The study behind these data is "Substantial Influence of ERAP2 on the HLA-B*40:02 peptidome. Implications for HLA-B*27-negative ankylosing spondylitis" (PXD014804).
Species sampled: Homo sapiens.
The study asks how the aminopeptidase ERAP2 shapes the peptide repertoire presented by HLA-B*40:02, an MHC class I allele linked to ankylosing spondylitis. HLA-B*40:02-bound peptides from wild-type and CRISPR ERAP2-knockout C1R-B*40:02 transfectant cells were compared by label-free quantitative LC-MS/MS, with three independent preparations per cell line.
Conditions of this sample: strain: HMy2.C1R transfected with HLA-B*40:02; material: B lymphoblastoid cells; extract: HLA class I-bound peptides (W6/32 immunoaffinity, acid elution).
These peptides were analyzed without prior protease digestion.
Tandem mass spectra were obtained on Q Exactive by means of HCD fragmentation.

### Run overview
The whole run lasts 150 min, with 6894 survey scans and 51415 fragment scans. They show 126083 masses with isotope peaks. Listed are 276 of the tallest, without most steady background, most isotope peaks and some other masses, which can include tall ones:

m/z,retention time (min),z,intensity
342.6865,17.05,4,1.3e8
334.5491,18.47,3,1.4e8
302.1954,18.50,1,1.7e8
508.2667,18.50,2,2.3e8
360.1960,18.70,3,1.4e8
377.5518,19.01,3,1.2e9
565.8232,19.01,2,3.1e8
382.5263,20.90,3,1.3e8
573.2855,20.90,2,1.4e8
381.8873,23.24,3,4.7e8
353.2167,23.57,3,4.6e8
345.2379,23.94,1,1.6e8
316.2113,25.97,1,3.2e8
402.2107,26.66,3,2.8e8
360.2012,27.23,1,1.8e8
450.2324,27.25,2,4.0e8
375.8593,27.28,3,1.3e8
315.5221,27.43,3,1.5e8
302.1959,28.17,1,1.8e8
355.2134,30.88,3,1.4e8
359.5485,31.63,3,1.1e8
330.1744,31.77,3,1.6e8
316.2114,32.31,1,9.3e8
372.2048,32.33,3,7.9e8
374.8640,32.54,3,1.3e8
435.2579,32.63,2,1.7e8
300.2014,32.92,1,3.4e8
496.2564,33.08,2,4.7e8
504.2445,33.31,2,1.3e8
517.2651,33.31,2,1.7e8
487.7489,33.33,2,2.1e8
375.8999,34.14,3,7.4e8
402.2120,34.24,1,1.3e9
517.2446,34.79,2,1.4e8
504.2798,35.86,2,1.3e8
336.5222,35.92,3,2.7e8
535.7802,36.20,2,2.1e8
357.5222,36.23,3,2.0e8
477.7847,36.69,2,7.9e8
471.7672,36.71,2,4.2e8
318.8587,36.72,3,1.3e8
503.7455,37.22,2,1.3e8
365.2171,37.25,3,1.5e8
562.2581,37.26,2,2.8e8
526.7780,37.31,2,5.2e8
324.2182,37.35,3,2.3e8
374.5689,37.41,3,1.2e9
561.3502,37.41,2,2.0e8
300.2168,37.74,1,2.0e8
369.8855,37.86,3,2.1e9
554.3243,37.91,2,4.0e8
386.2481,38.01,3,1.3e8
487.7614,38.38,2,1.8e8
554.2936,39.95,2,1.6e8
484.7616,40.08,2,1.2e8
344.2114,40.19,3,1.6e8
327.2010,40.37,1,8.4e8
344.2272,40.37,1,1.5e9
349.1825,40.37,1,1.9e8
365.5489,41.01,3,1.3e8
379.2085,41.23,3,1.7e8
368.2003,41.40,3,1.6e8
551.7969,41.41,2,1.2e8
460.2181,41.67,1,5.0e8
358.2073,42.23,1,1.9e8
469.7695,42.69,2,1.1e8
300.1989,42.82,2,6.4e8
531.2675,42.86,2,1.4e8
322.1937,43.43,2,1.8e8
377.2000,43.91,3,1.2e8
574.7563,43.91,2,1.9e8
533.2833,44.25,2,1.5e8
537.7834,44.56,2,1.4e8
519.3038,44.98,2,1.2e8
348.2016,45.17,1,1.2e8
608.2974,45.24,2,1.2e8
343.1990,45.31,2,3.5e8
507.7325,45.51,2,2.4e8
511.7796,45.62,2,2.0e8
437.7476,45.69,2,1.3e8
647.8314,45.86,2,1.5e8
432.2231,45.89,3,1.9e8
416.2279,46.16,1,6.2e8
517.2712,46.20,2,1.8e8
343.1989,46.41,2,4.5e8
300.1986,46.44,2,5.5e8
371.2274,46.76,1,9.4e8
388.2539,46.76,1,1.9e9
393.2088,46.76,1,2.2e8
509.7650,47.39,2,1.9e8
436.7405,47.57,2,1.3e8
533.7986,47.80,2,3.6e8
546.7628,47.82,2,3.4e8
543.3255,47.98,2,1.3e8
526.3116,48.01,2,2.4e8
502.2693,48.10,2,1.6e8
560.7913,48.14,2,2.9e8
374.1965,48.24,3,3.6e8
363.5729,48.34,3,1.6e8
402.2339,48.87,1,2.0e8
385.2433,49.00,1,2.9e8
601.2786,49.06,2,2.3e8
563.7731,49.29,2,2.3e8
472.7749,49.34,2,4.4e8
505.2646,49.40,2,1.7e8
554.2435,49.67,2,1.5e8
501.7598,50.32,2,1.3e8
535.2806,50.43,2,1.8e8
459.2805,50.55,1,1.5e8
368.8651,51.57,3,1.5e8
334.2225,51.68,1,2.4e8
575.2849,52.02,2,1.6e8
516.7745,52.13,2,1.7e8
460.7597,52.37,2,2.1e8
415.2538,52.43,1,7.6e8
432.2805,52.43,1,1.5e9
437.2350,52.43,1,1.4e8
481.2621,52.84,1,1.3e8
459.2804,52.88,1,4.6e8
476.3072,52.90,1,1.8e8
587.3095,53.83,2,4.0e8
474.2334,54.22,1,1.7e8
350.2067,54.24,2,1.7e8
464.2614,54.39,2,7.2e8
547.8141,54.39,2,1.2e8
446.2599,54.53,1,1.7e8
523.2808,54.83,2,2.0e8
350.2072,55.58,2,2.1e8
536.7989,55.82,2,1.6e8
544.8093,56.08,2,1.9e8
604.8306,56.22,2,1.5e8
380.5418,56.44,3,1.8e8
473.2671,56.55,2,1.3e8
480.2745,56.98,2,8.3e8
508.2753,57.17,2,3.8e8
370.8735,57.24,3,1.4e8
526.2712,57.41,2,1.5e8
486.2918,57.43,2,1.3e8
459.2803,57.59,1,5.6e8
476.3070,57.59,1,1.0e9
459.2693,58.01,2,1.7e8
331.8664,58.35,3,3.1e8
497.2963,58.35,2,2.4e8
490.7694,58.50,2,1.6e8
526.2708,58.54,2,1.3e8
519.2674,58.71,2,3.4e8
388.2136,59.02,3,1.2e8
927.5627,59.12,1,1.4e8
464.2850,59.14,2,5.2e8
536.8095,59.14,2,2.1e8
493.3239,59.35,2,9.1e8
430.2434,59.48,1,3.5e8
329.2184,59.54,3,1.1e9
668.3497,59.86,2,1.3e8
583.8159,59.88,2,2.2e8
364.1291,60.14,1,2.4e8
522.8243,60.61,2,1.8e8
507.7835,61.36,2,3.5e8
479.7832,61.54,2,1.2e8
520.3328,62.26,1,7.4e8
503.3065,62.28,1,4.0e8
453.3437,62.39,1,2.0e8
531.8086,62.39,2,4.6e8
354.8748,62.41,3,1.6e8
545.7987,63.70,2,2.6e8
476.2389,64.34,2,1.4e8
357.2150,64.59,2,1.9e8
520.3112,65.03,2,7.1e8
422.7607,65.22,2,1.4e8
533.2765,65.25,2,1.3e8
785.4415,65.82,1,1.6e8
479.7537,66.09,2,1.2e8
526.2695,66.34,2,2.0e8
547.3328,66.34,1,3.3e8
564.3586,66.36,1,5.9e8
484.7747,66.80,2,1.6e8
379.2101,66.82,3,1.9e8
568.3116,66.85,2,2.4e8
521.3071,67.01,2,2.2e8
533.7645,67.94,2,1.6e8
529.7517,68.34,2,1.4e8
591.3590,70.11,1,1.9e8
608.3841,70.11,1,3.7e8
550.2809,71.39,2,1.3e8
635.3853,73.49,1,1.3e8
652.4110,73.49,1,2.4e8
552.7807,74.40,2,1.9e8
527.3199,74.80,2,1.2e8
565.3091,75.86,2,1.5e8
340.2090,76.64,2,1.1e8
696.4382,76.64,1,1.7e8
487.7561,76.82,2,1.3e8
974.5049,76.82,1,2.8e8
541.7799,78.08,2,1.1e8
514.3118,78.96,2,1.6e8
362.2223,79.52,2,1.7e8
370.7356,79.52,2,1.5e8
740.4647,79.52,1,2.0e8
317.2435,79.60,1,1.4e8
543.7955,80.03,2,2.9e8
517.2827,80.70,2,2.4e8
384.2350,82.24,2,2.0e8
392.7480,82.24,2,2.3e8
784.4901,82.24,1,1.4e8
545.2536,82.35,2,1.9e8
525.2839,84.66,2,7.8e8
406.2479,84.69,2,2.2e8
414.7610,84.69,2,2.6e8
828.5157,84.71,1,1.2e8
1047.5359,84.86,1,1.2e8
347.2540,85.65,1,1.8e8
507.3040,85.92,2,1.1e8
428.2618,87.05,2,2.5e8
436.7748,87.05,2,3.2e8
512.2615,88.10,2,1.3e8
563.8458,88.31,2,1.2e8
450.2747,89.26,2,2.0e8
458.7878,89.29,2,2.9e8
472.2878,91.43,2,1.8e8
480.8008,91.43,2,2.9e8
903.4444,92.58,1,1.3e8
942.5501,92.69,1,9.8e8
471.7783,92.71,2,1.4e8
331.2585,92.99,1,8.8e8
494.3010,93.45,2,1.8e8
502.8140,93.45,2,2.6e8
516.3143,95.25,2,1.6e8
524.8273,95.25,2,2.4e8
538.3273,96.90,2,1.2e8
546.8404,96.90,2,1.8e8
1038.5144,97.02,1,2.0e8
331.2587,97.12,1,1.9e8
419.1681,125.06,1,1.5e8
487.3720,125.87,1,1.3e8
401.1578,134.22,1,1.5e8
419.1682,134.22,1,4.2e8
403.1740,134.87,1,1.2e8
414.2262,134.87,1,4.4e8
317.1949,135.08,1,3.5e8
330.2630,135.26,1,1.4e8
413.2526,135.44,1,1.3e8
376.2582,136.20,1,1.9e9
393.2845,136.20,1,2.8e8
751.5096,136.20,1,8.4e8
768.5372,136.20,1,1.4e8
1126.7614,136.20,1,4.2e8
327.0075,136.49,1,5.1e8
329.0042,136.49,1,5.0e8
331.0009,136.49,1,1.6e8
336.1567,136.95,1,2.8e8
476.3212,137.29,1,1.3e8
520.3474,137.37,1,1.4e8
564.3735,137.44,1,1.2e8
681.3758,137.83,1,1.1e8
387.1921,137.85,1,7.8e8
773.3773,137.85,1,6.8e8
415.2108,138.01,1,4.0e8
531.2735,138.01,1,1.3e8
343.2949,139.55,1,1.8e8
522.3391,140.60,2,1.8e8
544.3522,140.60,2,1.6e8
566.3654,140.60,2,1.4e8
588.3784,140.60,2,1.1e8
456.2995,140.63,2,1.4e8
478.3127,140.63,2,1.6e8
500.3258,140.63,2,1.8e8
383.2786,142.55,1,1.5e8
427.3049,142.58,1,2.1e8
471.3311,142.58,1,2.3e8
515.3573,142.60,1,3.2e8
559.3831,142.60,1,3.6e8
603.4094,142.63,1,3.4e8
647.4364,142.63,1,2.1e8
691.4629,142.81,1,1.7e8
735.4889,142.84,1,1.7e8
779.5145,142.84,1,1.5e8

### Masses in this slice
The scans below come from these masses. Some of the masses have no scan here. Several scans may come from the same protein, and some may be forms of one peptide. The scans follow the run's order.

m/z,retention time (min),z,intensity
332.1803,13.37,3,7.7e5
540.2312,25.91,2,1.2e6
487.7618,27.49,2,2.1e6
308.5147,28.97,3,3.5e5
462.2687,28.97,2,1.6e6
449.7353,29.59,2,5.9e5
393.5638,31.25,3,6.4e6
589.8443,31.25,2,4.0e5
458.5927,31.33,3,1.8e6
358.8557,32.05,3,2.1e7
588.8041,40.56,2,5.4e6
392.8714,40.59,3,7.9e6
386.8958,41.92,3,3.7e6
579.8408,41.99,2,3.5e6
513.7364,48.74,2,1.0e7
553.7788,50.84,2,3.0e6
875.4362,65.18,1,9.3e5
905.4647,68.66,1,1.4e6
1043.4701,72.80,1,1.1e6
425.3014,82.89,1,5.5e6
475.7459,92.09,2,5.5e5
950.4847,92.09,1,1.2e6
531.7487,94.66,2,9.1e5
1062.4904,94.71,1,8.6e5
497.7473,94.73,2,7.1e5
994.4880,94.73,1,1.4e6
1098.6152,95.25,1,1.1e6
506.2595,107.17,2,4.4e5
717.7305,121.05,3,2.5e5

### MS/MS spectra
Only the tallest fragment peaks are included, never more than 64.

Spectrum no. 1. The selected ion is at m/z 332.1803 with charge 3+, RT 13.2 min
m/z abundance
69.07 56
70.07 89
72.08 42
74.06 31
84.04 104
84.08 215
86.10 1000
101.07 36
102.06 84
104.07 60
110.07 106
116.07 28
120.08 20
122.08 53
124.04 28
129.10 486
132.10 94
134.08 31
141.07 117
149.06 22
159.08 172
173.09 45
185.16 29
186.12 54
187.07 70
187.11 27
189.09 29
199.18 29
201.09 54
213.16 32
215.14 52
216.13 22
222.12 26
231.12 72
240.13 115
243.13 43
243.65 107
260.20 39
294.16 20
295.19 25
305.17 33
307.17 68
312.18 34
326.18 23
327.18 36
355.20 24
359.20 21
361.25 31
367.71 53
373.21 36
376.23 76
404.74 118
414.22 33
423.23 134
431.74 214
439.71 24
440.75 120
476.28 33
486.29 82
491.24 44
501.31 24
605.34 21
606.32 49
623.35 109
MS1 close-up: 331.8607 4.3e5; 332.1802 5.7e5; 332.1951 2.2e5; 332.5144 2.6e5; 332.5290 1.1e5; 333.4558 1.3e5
What each peak is:
L/I immonium	86.10
K-NH3 immonium	84.08
a2	159.08
y7^2	404.74
y5	623.35
y4^2	243.65
H immonium	110.07
E-H2O immonium	84.04
y1	132.10
P immonium	70.07
E immonium	102.06
y4	486.29
y6^2	376.23
b2	187.07
internal GK	186.12
y6-NH3^2	367.71
y5-NH3	606.32
b5-H2O	491.24
y2	260.20
y5^2	312.18
internal PEK	355.20
y5-H2O	605.34
Interpretation: GEGKHPEKL
Certainty: 90%
From: AP2-associated protein kinase 1 (AAK1, Q2M2I8)

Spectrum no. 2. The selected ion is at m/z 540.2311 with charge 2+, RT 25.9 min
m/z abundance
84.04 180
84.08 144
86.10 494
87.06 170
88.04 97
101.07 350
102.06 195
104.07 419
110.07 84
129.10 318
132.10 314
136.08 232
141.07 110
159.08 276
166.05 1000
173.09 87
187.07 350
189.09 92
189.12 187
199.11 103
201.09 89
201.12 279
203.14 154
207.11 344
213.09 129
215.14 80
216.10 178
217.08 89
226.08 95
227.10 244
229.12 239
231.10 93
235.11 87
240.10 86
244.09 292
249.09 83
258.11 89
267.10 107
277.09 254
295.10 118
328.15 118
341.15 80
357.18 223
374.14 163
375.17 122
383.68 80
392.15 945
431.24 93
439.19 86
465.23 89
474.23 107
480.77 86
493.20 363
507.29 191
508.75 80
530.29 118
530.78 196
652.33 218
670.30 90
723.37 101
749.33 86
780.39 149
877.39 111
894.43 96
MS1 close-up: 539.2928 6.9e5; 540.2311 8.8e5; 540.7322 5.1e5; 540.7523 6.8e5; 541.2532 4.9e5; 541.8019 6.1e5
What each peak is:
y1	166.05
y3	392.15
y4	493.20
Q immonium	101.07
a2	201.12
y2-H2O	277.09
b2	229.12
b3	357.18
E immonium	102.06
E-H2O immonium	84.04
y3-H2O	374.14
y2	295.10
y3-CH4SO	328.15
y2-CH4SO	231.10
b6-H2O	670.30
Interpretation: VEQTETPEM(ox)
Certainty: 99%
From: DNA mismatch repair protein Msh6 (MSH6, P52701)
Probably mixed in: GENGAGKSTM(ox)L, 2+, precursor 540.75. Ions: y1 132.10, b2 187.07, y6 652.33, y7 723.37, y8 780.39, y9 894.43

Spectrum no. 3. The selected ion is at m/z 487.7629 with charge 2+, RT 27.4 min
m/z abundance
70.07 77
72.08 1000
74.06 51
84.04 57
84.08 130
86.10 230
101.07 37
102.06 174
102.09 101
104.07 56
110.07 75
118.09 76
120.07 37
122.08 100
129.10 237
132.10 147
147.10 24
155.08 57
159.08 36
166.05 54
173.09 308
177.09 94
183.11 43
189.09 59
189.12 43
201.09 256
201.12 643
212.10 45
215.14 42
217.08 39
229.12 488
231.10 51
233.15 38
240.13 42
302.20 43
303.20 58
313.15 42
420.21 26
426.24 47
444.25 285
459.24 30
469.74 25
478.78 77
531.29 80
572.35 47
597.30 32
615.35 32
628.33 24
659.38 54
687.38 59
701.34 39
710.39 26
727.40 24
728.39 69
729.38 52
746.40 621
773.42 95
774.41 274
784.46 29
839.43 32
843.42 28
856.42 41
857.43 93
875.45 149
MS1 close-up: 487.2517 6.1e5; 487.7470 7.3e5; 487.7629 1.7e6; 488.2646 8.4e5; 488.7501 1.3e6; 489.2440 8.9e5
What each peak is:
V immonium	72.08
a2	201.12
y7	746.40
b2	229.12
y4	444.25
L/I immonium	86.10
E immonium	102.06
y8	875.45
y1	132.10
K-NH3 immonium	84.08
y8-H2O	857.43
P immonium	70.07
y7-H2O	728.39
internal ES-CO	189.09
E-H2O immonium	84.04
y6	659.38
y7-NH3	729.38
T immonium	74.06
y4-H2O	426.24
internal PN	212.10
y2-H2O	215.14
internal PNT	313.15
internal ES	217.08
y2	233.15
b8	843.42
b6	628.33
Interpretation: VESSKPNTL
Certainty: 99%
From: Motile sperm domain-containing protein 2 (MOSPD2, Q8NHP6)

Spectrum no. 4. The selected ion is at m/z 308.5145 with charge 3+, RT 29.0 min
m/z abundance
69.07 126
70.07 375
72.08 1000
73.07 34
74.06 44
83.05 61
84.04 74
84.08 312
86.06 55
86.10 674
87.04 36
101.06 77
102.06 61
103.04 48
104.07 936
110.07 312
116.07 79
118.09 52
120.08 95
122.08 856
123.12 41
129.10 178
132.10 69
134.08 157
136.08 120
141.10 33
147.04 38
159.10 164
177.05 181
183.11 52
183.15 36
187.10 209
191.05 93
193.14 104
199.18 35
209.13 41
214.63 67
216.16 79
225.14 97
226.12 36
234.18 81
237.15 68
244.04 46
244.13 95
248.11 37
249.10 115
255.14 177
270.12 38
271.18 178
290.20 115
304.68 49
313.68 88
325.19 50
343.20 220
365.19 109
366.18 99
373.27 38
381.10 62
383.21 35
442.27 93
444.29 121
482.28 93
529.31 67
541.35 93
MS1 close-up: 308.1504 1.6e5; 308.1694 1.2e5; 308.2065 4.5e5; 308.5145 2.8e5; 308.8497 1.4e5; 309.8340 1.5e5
What each peak is:
V immonium	72.08
H immonium	110.07
K-NH3 immonium	84.08
b3	343.20
y2	255.14
y3-H2O	365.19
y3-NH3	366.18
b2	244.13
y4	482.28
b4	442.27
Q-NH3 immonium	84.04
y1	118.09
b3-H2O	325.19
b2-H2O	226.12
y3	383.21
Interpretation: KDVVVQHV
Certainty: 99%
From: Sorting and assembly machinery component 50 homolog (SAMM50, Q9Y512)

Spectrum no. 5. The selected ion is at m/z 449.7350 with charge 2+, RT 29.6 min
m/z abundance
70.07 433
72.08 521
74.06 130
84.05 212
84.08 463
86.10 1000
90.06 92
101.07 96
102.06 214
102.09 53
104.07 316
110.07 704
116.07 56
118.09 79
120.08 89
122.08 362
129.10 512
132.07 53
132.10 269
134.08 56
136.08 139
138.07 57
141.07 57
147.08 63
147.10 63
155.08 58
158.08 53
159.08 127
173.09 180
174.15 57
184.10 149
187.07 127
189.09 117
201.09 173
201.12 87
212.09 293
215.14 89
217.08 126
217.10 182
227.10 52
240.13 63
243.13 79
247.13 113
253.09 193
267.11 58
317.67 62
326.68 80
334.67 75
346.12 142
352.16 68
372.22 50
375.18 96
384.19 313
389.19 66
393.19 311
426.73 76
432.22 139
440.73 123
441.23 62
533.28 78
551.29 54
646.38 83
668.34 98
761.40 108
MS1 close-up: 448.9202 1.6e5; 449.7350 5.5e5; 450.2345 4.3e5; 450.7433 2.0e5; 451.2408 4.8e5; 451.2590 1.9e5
What each peak is:
L/I immonium	86.10
H immonium	110.07
V immonium	72.08
K-NH3 immonium	84.08
b7^2	384.19
y1	132.10
b2	253.09
T immonium	74.06
precursor-H2O^2	440.73
y2	247.13
y7	761.40
b7-H2O^2	375.18
y6	646.38
b6^2	326.68
b5-H2O	533.28
b3	352.16
precursor-NH3^2	441.23
b6-H2O^2	317.67
b5	551.29
Interpretation: HDVKATDL
Certainty: 99%
From: Proton-coupled zinc antiporter SLC30A9, mitochondrial (SLC30A9, Q6PML9)

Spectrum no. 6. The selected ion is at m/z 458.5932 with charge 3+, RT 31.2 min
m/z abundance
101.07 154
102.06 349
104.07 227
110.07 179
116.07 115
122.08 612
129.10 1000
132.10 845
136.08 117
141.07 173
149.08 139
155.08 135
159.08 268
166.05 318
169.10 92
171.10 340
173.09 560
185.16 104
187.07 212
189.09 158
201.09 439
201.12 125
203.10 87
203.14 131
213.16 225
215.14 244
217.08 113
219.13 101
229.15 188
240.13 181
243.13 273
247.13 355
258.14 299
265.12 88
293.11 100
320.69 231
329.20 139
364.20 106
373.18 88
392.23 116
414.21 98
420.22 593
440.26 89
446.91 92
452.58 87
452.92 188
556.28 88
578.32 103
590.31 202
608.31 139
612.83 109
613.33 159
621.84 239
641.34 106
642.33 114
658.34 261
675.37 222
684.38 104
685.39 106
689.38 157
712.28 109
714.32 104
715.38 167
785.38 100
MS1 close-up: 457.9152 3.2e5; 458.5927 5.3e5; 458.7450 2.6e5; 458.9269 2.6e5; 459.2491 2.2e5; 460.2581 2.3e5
What each peak is:
y1	132.10
E immonium	102.06
b2	258.14
b11^2	621.84
y5	590.31
precursor-NH3^3	452.92
b2-H2O	240.13
b11-NH3^2	613.33
y6	689.38
Q immonium	101.07
y2-H2O	201.12
b6	685.39
b10^2	578.32
y2	219.13
Interpretation: KEKEGIVKQDSL
Certainty: 90%
From: FACT complex subunit SPT16 (SUPT16H, Q9Y5B9)

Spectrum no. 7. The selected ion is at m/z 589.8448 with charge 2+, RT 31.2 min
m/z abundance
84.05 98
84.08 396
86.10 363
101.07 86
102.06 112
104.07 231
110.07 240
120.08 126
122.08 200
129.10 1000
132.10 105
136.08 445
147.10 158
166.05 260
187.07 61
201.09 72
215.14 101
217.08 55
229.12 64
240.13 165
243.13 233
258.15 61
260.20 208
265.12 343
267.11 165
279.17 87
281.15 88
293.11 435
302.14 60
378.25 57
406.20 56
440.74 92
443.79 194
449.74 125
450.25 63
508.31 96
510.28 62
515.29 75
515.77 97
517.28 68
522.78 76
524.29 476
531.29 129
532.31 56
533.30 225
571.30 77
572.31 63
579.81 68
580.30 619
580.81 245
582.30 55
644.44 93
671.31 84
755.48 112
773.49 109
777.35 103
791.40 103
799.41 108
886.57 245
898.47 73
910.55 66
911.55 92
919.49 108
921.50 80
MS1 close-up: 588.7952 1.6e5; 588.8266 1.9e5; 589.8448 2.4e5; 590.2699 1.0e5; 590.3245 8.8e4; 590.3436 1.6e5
What each peak is:
b8^2	524.29
Y immonium	136.08
b2	293.11
K-NH3 immonium	84.08
L/I immonium	86.10
a2	265.12
y7	886.57
y2	260.20
y7^2	443.79
E immonium	102.06
y6-H2O	755.48
y6	773.49
b7	919.49
y1	132.10
b6	791.40
E-H2O immonium	84.05
y8^2	508.31
y5	644.44
Q immonium	101.07
b8-H2O^2	515.29
y6-H2O^2	378.25
b3	406.20
Interpretation: YELEKQKKL
Certainty: 99%
From: Nuclear factor erythroid 2-related factor 2 (NFE2L2, Q16236)

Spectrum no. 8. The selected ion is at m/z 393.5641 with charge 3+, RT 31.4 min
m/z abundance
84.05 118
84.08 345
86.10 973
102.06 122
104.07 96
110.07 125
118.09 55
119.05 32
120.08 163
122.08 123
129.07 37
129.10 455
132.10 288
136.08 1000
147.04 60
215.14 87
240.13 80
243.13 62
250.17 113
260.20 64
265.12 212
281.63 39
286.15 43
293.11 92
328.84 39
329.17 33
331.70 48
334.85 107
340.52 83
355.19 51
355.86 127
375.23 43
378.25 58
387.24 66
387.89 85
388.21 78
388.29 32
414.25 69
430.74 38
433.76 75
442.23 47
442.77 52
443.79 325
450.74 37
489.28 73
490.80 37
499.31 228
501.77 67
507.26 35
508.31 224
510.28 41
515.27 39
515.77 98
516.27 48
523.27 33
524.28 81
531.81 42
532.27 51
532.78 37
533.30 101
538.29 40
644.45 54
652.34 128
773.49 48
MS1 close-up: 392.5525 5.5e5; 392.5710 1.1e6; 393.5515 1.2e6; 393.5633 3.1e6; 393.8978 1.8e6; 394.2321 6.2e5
Same neutral mass as scan 7, in a different charge state and at about the same time. Shared peaks include scan 7's b2, y1, y2, y5, y6, y7^2 and y8^2.
What each peak is:
Y immonium	136.08
L/I immonium	86.10
K-NH3 immonium	84.08
y7^2	443.79
y1	132.10
y8-H2O^2	499.31
y8^2	508.31
a2	265.12
E immonium	102.06
E-H2O immonium	84.05
b2	293.11
internal EL-CO	215.14
precursor-NH3^3	387.89
y6^2	387.24
y2	260.20
internal EL	243.13
y6-H2O^2	378.25
y5	644.45
y6	773.49
y3	388.29
Interpretation: YELEKQKKL
Certainty: 99%
From: Nuclear factor erythroid 2-related factor 2 (NFE2L2, Q16236)

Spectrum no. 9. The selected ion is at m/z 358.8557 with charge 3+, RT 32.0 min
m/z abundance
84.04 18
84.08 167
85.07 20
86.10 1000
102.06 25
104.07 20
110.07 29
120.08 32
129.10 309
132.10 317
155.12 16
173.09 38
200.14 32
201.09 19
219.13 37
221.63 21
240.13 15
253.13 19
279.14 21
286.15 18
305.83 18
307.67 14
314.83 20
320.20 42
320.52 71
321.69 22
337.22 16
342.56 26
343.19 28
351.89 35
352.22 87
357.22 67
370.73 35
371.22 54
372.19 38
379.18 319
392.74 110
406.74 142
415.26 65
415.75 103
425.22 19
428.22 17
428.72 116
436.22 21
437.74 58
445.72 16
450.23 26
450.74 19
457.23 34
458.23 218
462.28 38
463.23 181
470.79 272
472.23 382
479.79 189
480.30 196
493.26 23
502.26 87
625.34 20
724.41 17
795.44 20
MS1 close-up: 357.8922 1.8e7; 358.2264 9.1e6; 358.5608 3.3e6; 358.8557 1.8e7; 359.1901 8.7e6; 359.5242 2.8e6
What each peak is:
L/I immonium	86.10
b8^2	472.23
b6^2	379.18
y1	132.10
internal RDVS	458.23
b8-H2O^2	463.23
b7^2	428.72
y8^2	502.26
y7^2	437.74
a2	173.09
y2	219.13
E immonium	102.06
y8-H2O^2	493.26
b2	201.09
E-H2O immonium	84.04
internal ER	286.15
Interpretation: AEERRDVSL
Certainty: 90%
From: DNA mismatch repair protein Msh6 (MSH6, P52701)

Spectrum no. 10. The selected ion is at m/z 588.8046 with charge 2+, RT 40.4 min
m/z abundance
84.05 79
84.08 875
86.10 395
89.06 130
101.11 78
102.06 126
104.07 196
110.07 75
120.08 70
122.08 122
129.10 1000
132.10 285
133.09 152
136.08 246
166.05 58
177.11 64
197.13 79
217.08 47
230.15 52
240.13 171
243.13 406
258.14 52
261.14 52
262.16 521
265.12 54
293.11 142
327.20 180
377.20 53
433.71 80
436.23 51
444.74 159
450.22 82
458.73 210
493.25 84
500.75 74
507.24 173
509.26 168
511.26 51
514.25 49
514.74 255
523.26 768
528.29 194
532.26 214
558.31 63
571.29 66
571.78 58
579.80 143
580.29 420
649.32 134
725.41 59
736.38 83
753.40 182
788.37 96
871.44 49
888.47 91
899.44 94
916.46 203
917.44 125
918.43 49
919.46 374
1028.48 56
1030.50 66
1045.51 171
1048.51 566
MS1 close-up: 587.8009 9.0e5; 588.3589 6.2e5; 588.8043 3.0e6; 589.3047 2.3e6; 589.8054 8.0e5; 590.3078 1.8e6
What each peak is:
K-NH3 immonium	84.08
b9^2	523.26
y9	1048.51
precursor-NH3^2	580.29
y2-H2O	243.13
L/I immonium	86.10
y8	919.46
y1	132.10
b9-NH3^2	514.74
Y immonium	136.08
b8^2	458.73
b8	916.46
b4	528.29
b7	753.40
b9	1045.51
b2-H2O	240.13
precursor-H2O^2	579.80
internal YE	293.11
y6	649.32
E immonium	102.06
b8-NH3	899.44
a8	888.47
b7-NH3	736.38
b8-NH3^2	450.22
E-H2O immonium	84.05
a1	101.11
y9-H2O	1030.50
b9-NH3	1028.48
internal YE-CO	265.12
b7^2	377.20
b2	258.14
a2	230.15
y2	261.14
b4-NH3	511.26
b9-H2O^2	514.25
Interpretation: KENRPGAYEL
Certainty: 99%
From: Protein unc-13 homolog C (UNC13C, Q8NB66)

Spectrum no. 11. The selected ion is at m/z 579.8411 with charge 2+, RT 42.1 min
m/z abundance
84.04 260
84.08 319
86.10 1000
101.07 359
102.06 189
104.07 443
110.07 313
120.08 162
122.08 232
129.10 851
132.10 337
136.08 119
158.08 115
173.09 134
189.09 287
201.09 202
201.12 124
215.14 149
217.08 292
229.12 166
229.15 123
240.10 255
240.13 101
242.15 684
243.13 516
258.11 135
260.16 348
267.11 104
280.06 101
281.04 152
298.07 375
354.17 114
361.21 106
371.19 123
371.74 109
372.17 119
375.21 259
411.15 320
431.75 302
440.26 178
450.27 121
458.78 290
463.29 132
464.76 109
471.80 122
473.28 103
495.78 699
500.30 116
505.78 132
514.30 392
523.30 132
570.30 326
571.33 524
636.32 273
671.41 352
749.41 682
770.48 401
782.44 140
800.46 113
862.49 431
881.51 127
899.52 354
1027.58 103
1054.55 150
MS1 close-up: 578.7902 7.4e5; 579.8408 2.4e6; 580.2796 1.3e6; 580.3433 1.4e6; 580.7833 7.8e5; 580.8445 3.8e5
What each peak is:
L/I immonium	86.10
y2-H2O	242.15
precursor-NH3^2	571.33
y2-NH3	243.13
b7	770.48
b9^2	514.30
Q immonium	101.07
b8	899.52
b6	671.41
y2	260.16
y1	132.10
K-NH3 immonium	84.08
b2	217.08
a2	189.09
E-H2O immonium	84.04
E immonium	102.06
b9-NH3^2	505.78
y8-NH3^2	463.29
b8-H2O	881.51
y3-H2O	371.19
y8^2	471.80
b8^2	450.27
y3-NH3	372.17
b4	473.28
b9	1027.58
Interpretation: SEKKVVVEQL
Certainty: 99%
From: Mannose-6-phosphate isomerase (MPI, P34949)

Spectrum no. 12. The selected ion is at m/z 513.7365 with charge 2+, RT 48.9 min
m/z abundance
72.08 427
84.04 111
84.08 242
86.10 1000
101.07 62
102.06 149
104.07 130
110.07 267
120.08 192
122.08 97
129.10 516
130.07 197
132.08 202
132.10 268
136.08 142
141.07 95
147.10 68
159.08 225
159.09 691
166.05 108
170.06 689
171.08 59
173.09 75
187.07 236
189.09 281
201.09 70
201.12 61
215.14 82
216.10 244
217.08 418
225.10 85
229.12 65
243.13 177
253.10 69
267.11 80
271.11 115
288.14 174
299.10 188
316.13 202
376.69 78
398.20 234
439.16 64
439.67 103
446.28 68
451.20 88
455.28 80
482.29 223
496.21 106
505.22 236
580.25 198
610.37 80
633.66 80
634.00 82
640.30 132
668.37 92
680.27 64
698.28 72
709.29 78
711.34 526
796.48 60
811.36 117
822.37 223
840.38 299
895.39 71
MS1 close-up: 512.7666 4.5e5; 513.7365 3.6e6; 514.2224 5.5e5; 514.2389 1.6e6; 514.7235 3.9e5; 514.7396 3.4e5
What each peak is:
L/I immonium	86.10
W immonium	159.09
y6	711.34
y7	840.38
y1	132.10
H immonium	110.07
precursor-NH3^2	505.22
y3	398.20
y7-H2O	822.37
b2	316.13
y2-H2O	243.13
a2	288.14
E immonium	102.06
y5	640.30
E-H2O immonium	84.04
b7-NH3^2	439.67
internal ANQH	451.20
Q immonium	101.07
Interpretation: WEANQHEL
Certainty: 99%
From: Major histocompatibility complex class I-related protein 1 (MR1, Q95460)

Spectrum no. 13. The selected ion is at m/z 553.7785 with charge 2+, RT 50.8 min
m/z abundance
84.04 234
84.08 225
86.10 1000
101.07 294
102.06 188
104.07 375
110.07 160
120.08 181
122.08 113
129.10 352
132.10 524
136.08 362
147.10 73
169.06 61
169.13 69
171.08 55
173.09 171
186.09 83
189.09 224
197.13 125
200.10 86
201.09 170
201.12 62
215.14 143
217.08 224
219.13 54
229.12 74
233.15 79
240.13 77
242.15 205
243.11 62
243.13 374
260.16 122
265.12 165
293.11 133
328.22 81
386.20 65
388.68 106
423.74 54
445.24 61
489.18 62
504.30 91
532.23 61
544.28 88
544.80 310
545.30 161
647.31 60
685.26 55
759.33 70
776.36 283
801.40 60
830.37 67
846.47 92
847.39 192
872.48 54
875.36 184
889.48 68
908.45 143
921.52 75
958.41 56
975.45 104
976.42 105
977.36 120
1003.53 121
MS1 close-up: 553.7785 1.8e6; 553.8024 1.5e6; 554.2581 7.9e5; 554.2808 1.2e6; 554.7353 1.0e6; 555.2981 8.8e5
What each peak is:
L/I immonium	86.10
y1	132.10
y2-NH3	243.13
Q immonium	101.07
b6	776.36
E-H2O immonium	84.04
K-NH3 immonium	84.08
y2-H2O	242.15
b7	847.39
E immonium	102.06
F immonium	120.08
y2	260.16
b6^2	388.68
b8	975.45
b2-H2O	240.13
b6-NH3	759.33
b7-NH3	830.37
b3	386.20
b5	647.31
Interpretation: KEQFNEAQL
Certainty: 99%
From: Nuclear factor erythroid 2-related factor 2 (NFE2L2, Q16236)

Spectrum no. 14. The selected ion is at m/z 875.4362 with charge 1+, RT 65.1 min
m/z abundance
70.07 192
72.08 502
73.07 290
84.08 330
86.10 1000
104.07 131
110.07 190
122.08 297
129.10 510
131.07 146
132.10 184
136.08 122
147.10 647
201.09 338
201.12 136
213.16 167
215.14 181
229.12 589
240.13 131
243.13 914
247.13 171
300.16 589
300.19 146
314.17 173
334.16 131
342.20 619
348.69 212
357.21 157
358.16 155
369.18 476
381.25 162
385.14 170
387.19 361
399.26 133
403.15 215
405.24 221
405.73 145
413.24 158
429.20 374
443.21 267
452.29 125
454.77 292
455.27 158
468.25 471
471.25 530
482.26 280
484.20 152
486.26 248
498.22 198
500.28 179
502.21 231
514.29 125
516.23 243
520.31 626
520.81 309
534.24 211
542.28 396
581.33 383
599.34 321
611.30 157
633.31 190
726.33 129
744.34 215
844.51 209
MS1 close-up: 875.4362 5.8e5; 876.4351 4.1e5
What each peak is:
L/I immonium	86.10
b2	243.13
b3	342.20
internal VEA	300.16
y2-H2O	229.12
b4	471.25
V immonium	72.08
b5	542.28
internal EVEA	429.20
y4-H2O	387.19
y5-H2O	516.23
internal EASD	403.15
b7	744.34
y5	534.24
y6	633.31
y1	132.10
a2	215.14
y2	247.13
b6-H2O	611.30
internal EVE	358.16
y3	334.16
b7-H2O	726.33
a5	514.29
Interpretation: IEVEASDL
Certainty: 99%
From: DDB1- and CUL4-associated factor 8 (DCAF8, Q5TAQ9)

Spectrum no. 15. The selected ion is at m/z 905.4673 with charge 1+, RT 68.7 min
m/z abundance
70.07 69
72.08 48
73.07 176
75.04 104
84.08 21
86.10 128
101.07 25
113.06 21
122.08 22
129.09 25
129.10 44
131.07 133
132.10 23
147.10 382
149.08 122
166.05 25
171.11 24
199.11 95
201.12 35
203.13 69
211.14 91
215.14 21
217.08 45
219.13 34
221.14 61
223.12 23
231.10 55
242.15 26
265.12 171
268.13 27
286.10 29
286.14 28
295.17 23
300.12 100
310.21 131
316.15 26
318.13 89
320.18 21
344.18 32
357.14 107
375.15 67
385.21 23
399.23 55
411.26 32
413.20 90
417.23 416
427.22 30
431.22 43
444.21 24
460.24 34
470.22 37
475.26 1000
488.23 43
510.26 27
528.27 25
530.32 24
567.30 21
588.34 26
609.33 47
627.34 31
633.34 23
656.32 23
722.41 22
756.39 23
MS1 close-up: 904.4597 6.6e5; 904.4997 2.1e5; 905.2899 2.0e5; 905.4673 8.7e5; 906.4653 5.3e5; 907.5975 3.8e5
What each peak is:
y4	475.26
y2	265.12
internal PLV	310.21
L/I immonium	86.10
b4-H2O	413.20
b3	318.13
P immonium	70.07
V immonium	72.08
b2	217.08
b4	431.22
y2-CH4SO	201.12
y4-CH4SO	411.26
internal ETI	344.18
b5-H2O	510.26
y5	588.34
y1	166.05
b5	528.27
b7-H2O	722.41
Interpretation: SETIPLVM(ox)
Certainty: 99%
From: Major histocompatibility complex class I-related protein 1 (MR1, Q95460)

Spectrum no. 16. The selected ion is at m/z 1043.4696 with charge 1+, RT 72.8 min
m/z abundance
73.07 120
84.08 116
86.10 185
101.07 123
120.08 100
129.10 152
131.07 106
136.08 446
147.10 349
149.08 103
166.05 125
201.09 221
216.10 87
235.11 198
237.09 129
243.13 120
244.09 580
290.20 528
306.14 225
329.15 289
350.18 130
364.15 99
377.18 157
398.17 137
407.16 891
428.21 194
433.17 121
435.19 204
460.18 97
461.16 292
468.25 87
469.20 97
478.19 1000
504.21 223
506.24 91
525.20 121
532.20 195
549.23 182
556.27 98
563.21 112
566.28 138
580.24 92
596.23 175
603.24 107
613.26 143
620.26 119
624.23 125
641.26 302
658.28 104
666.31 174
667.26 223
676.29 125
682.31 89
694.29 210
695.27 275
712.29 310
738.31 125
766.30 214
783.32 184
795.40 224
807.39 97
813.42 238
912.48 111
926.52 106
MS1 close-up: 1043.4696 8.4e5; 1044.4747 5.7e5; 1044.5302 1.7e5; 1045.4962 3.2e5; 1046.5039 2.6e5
What each peak is:
b4	478.19
b3	407.16
b2	244.09
Y immonium	136.08
b6	712.29
b5	641.26
b4-NH3	461.16
b6-NH3	695.27
internal AYA	306.14
internal AE	201.09
b7-NH3	766.30
internal YAAE	435.19
internal YA	235.11
L/I immonium	86.10
b7	783.32
internal AYAA	377.18
a5	613.26
y5	566.28
internal YAY	398.17
b5-NH3	624.23
y2-H2O	243.13
internal EYA	364.15
internal YAYA	469.20
b4-H2O	460.18
a2	216.10
Interpretation: NEYAYAAEL
Certainty: 99%
From: Insulin-degrading enzyme (IDE, P14735)

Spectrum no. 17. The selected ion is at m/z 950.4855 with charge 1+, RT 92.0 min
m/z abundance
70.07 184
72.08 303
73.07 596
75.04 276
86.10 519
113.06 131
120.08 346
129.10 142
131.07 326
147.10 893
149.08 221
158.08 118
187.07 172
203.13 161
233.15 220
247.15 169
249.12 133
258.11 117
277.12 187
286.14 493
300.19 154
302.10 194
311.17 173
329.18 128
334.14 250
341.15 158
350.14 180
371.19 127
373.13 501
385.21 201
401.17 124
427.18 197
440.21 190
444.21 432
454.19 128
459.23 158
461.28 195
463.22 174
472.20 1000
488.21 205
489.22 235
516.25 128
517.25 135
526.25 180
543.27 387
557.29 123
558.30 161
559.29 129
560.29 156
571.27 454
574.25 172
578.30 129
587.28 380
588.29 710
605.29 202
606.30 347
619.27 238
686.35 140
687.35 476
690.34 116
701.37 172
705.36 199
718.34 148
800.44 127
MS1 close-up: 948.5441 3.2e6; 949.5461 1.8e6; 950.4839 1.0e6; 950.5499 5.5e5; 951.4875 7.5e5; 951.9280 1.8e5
What each peak is:
b5	472.20
L/I immonium	86.10
b4	373.13
internal DAV	286.14
b6	571.27
a5	444.21
F immonium	120.08
V immonium	72.08
y2	233.15
internal DAVV	385.21
y4-H2O	461.28
b3	302.10
b2	187.07
b7	718.34
a7	690.34
Interpretation: GEDAVVFTI
Certainty: 99%
From: DDB1- and CUL4-associated factor 8 (DCAF8, Q5TAQ9) (or a close relative)

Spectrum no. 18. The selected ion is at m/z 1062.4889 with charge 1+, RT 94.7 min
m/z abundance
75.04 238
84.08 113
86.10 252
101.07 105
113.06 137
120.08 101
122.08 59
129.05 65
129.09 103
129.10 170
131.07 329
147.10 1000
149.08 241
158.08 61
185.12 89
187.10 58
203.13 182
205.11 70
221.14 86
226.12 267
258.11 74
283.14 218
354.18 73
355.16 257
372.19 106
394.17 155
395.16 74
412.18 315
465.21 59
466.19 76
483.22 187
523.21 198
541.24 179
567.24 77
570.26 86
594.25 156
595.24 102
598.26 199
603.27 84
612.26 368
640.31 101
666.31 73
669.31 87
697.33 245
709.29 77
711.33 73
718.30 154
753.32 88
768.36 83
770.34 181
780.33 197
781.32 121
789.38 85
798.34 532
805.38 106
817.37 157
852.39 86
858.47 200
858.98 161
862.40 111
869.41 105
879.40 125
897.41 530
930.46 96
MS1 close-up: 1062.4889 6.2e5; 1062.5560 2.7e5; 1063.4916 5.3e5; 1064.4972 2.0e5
What each peak is:
b7	798.34
b8	897.41
b6	612.26
internal EGPQ	412.18
b4	355.16
internal GPQ	283.14
b7-H2O	780.33
b5	483.22
a7	770.34
internal PQEW	541.24
b6-H2O	594.25
b8-H2O	879.40
y7	862.40
y6	805.38
Q immonium	101.07
a8	869.41
b6-NH3	595.24
F immonium	120.08
internal PQEWV	640.31
b5-NH3	466.19
b3	258.11
b5-H2O	465.21
Interpretation: AEGPQEWVF
Certainty: 99%
From: Insulin-degrading enzyme (IDE, P14735)

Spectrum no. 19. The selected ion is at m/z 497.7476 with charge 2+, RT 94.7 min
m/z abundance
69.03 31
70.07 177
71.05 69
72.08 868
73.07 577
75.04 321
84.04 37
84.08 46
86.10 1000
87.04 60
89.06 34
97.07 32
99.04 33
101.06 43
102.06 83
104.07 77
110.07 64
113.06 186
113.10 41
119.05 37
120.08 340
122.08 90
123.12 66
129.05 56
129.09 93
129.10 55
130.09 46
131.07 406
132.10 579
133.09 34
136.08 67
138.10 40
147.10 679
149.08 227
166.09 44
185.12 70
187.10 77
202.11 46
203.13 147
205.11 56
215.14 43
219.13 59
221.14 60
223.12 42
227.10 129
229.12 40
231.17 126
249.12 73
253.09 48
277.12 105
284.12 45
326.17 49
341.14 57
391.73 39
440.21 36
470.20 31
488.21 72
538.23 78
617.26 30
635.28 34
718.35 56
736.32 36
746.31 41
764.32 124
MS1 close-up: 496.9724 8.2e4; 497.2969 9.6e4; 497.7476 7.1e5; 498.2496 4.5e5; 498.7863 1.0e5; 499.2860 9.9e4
What each peak is:
L/I immonium	86.10
V immonium	72.08
y1	132.10
F immonium	120.08
P immonium	70.07
internal PE	227.10
y2	231.17
b7	764.32
b2	277.12
E immonium	102.06
b5	538.23
a2	249.12
internal GGPE	341.14
internal PEV	326.17
internal GPE	284.12
b7-H2O	746.31
internal EV	229.12
E-H2O immonium	84.04
b6	635.28
Interpretation: FEFGGPEVL
Certainty: 95%
From: Quinone oxidoreductase (CRYZ, Q08257)

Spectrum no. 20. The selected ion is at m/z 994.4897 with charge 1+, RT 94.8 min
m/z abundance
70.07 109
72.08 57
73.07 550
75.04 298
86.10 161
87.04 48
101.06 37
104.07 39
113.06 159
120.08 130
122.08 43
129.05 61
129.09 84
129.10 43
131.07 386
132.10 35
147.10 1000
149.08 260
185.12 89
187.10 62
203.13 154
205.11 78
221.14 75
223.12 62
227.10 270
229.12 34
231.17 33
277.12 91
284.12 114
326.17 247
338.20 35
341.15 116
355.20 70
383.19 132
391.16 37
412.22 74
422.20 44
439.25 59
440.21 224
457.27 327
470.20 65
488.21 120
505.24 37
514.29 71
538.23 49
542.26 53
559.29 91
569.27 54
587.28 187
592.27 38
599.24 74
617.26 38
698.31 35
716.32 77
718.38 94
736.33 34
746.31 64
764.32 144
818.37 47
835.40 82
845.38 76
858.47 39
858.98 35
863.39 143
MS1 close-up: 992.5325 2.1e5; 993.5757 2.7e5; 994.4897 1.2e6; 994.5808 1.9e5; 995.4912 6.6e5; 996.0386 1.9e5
The same neutral mass as scan 19, at another charge and at about the same time. The peaks in common include scan 19's b2, b5, b7, y1 and y2.
What each peak is:
y4	457.27
internal PEV	326.17
L/I immonium	86.10
b7	764.32
b8	863.39
internal GPEV	383.19
F immonium	120.08
internal GGPE	341.15
internal GPE	284.12
P immonium	70.07
y7	718.38
b2	277.12
a8	835.40
b8-H2O	845.38
y5	514.29
b7-H2O	746.31
y4-H2O	439.25
V immonium	72.08
b5	538.23
internal EFGG	391.16
y1	132.10
a7	736.33
y2	231.17
Interpretation: FEFGGPEVL
Certainty: 99%
From: Quinone oxidoreductase (CRYZ, Q08257)

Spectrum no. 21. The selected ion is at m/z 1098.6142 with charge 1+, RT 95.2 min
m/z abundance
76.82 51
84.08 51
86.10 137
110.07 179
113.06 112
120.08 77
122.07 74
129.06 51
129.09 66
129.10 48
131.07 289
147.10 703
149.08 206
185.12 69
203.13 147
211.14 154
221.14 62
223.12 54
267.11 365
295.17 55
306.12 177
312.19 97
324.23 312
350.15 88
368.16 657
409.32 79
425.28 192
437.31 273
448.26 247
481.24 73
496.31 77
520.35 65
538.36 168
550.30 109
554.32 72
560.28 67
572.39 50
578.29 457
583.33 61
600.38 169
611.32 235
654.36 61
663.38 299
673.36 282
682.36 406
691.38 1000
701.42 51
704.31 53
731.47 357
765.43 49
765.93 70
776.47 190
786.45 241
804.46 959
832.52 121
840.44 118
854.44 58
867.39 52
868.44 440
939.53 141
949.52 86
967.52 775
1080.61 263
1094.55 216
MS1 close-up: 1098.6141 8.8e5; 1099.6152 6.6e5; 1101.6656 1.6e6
What each peak is:
b6	691.38
b7	804.46
b8	967.52
b3	368.16
b5	578.29
b2	267.11
y6	731.47
internal PLI	324.23
a6	663.38
b6-H2O	673.36
internal PLII	437.31
precursor-H2O	1080.61
b7-H2O	786.45
internal TPLI	425.28
a7	776.47
H immonium	110.07
internal PLIIY	600.38
internal PL	211.14
a8	939.53
L/I immonium	86.10
y7	832.52
a5	550.30
internal TPL	312.19
b8-H2O	949.52
b5-H2O	560.28
y2	295.17
Interpretation: HETPLIIYL
Certainty: 90%
From: GPI-anchor transamidase component PIGU (PIGU, Q9H490)

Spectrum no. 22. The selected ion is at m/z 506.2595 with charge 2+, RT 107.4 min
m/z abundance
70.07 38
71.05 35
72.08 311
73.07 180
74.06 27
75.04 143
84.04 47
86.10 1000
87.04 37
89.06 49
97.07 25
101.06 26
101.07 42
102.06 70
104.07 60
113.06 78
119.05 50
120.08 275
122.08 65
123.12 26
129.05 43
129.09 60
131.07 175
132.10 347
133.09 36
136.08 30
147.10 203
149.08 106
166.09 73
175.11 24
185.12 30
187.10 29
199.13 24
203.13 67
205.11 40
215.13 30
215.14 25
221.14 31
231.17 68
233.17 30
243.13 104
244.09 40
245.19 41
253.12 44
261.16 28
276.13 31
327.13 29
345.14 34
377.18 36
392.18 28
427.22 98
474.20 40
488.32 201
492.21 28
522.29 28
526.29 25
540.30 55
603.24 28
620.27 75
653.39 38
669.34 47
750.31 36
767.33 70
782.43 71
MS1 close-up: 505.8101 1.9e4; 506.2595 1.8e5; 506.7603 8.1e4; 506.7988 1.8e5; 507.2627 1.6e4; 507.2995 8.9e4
What each peak is:
L/I immonium	86.10
y1	132.10
F immonium	120.08
b5	620.27
b6	767.33
E immonium	102.06
E-H2O immonium	84.04
Q immonium	101.07
y2	245.19
b2	244.09
b4-H2O	474.20
b6-NH3	750.31
internal TFQ	377.18
b3	345.14
b3-H2O	327.13
b4	492.21
b5-NH3	603.24
T immonium	74.06
Interpretation: NETFQFIL
Certainty: 95%
From: Protein unc-13 homolog C (UNC13C, Q8NB66)

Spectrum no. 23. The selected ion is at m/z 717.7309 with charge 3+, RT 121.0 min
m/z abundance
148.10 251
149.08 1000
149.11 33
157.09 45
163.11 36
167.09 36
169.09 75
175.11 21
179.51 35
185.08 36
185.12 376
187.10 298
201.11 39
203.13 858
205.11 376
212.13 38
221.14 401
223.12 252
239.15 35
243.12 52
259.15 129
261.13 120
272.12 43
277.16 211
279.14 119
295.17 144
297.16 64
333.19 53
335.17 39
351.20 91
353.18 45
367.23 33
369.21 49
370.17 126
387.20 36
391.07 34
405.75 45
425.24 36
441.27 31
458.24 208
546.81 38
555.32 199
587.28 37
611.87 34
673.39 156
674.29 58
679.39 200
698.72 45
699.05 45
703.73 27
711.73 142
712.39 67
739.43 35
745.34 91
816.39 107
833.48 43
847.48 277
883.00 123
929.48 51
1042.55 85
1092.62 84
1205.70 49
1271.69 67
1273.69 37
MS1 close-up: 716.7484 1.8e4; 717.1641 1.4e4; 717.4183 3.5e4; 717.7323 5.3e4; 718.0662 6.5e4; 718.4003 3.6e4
What each peak is:
b16^2	847.48
y4	458.24
b10^2	555.32
precursor-H2O^3	711.73
y3-NH3	370.17
b17^2	883.00
y8	816.39
y7	745.34
y10	1042.55
b10-NH3	1092.62
y9	929.48
b11-NH3	1205.70
b7^2	405.75
b3	272.12
b10-NH3^2	546.81
y5	587.28
y3	387.20
b14^2	739.43
b11^2	611.87
Interpretation: (ac)-SAALLRRGLELLAASEAPRD
Certainty: 90%
From: Active regulator of SIRT1 (RPS19BP1, Q86WX3)

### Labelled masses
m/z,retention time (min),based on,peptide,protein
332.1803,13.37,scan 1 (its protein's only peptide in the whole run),GEGKHPEKL,AAK1 (rests on one peptide)
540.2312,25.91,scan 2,VEQTETPEM(ox),MSH6
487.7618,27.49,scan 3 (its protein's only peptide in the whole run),VESSKPNTL,MOSPD2 (rests on one peptide)
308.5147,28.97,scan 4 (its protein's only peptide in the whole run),KDVVVQHV,SAMM50 (rests on one peptide)
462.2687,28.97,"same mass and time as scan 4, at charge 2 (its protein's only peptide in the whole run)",KDVVVQHV,SAMM50 (rests on one peptide)
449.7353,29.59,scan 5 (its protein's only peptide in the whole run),HDVKATDL,SLC30A9 (rests on one peptide)
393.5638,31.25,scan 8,YELEKQKKL,NFE2L2
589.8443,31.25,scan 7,YELEKQKKL,NFE2L2
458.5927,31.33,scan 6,KEKEGIVKQDSL,SUPT16H
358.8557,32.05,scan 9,AEERRDVSL,MSH6
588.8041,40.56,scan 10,KENRPGAYEL,UNC13C
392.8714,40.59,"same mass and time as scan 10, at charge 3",KENRPGAYEL,UNC13C
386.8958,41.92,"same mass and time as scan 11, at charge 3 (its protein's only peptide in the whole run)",SEKKVVVEQL,MPI (rests on one peptide)
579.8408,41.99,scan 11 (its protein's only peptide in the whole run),SEKKVVVEQL,MPI (rests on one peptide)
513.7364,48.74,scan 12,WEANQHEL,MR1
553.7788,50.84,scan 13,KEQFNEAQL,NFE2L2
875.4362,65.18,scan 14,IEVEASDL,DCAF8
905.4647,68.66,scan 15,SETIPLVM(ox),MR1
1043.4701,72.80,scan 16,NEYAYAAEL,IDE
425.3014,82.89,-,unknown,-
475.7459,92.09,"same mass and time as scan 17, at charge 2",GEDAVVFTI,DCAF8 (or a close relative)
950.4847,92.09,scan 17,GEDAVVFTI,DCAF8 (or a close relative)
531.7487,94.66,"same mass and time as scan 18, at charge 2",AEGPQEWVF,IDE
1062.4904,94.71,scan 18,AEGPQEWVF,IDE
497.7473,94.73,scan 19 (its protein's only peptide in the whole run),FEFGGPEVL,CRYZ (rests on one peptide)
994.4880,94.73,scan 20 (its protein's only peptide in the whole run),FEFGGPEVL,CRYZ (rests on one peptide)
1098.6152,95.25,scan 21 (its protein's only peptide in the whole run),HETPLIIYL,PIGU (rests on one peptide)
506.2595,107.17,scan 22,NETFQFIL,UNC13C
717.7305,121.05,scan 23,(ac)-SAALLRRGLELLAASEAPRD,RPS19BP1

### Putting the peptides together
- Scans 2 and 9: 2 peptides of DNA mismatch repair protein Msh6 (MSH6, P52701). These scans cover residues 483-491 and 1021-1029 of its 1360 residues.
- Scans 7, 8 and 13: 2 peptides of Nuclear factor erythroid 2-related factor 2 (NFE2L2, Q16236). These scans cover residues 46-54 and 487-495 of its 605 residues.
- Scans 10 and 22: 2 peptides of Protein unc-13 homolog C (UNC13C, Q8NB66). These scans cover residues 2115-2122 and 2124-2133 of its 2214 residues.
- Scans 12 and 15: 2 peptides of Major histocompatibility complex class I-related protein 1 (MR1, Q95460). These scans cover residues 165-172 and 295-302 of its 341 residues.
- Scans 14 and 17: 2 peptides of DDB1- and CUL4-associated factor 8 (DCAF8, Q5TAQ9). These scans cover residues 39-46 and 303-311 of its 597 residues. 1 of the peptides could also come from a close relative.
- Scans 16 and 18: 2 peptides of Insulin-degrading enzyme (IDE, P14735). These scans cover residues 403-411 and 605-613 of its 1019 residues.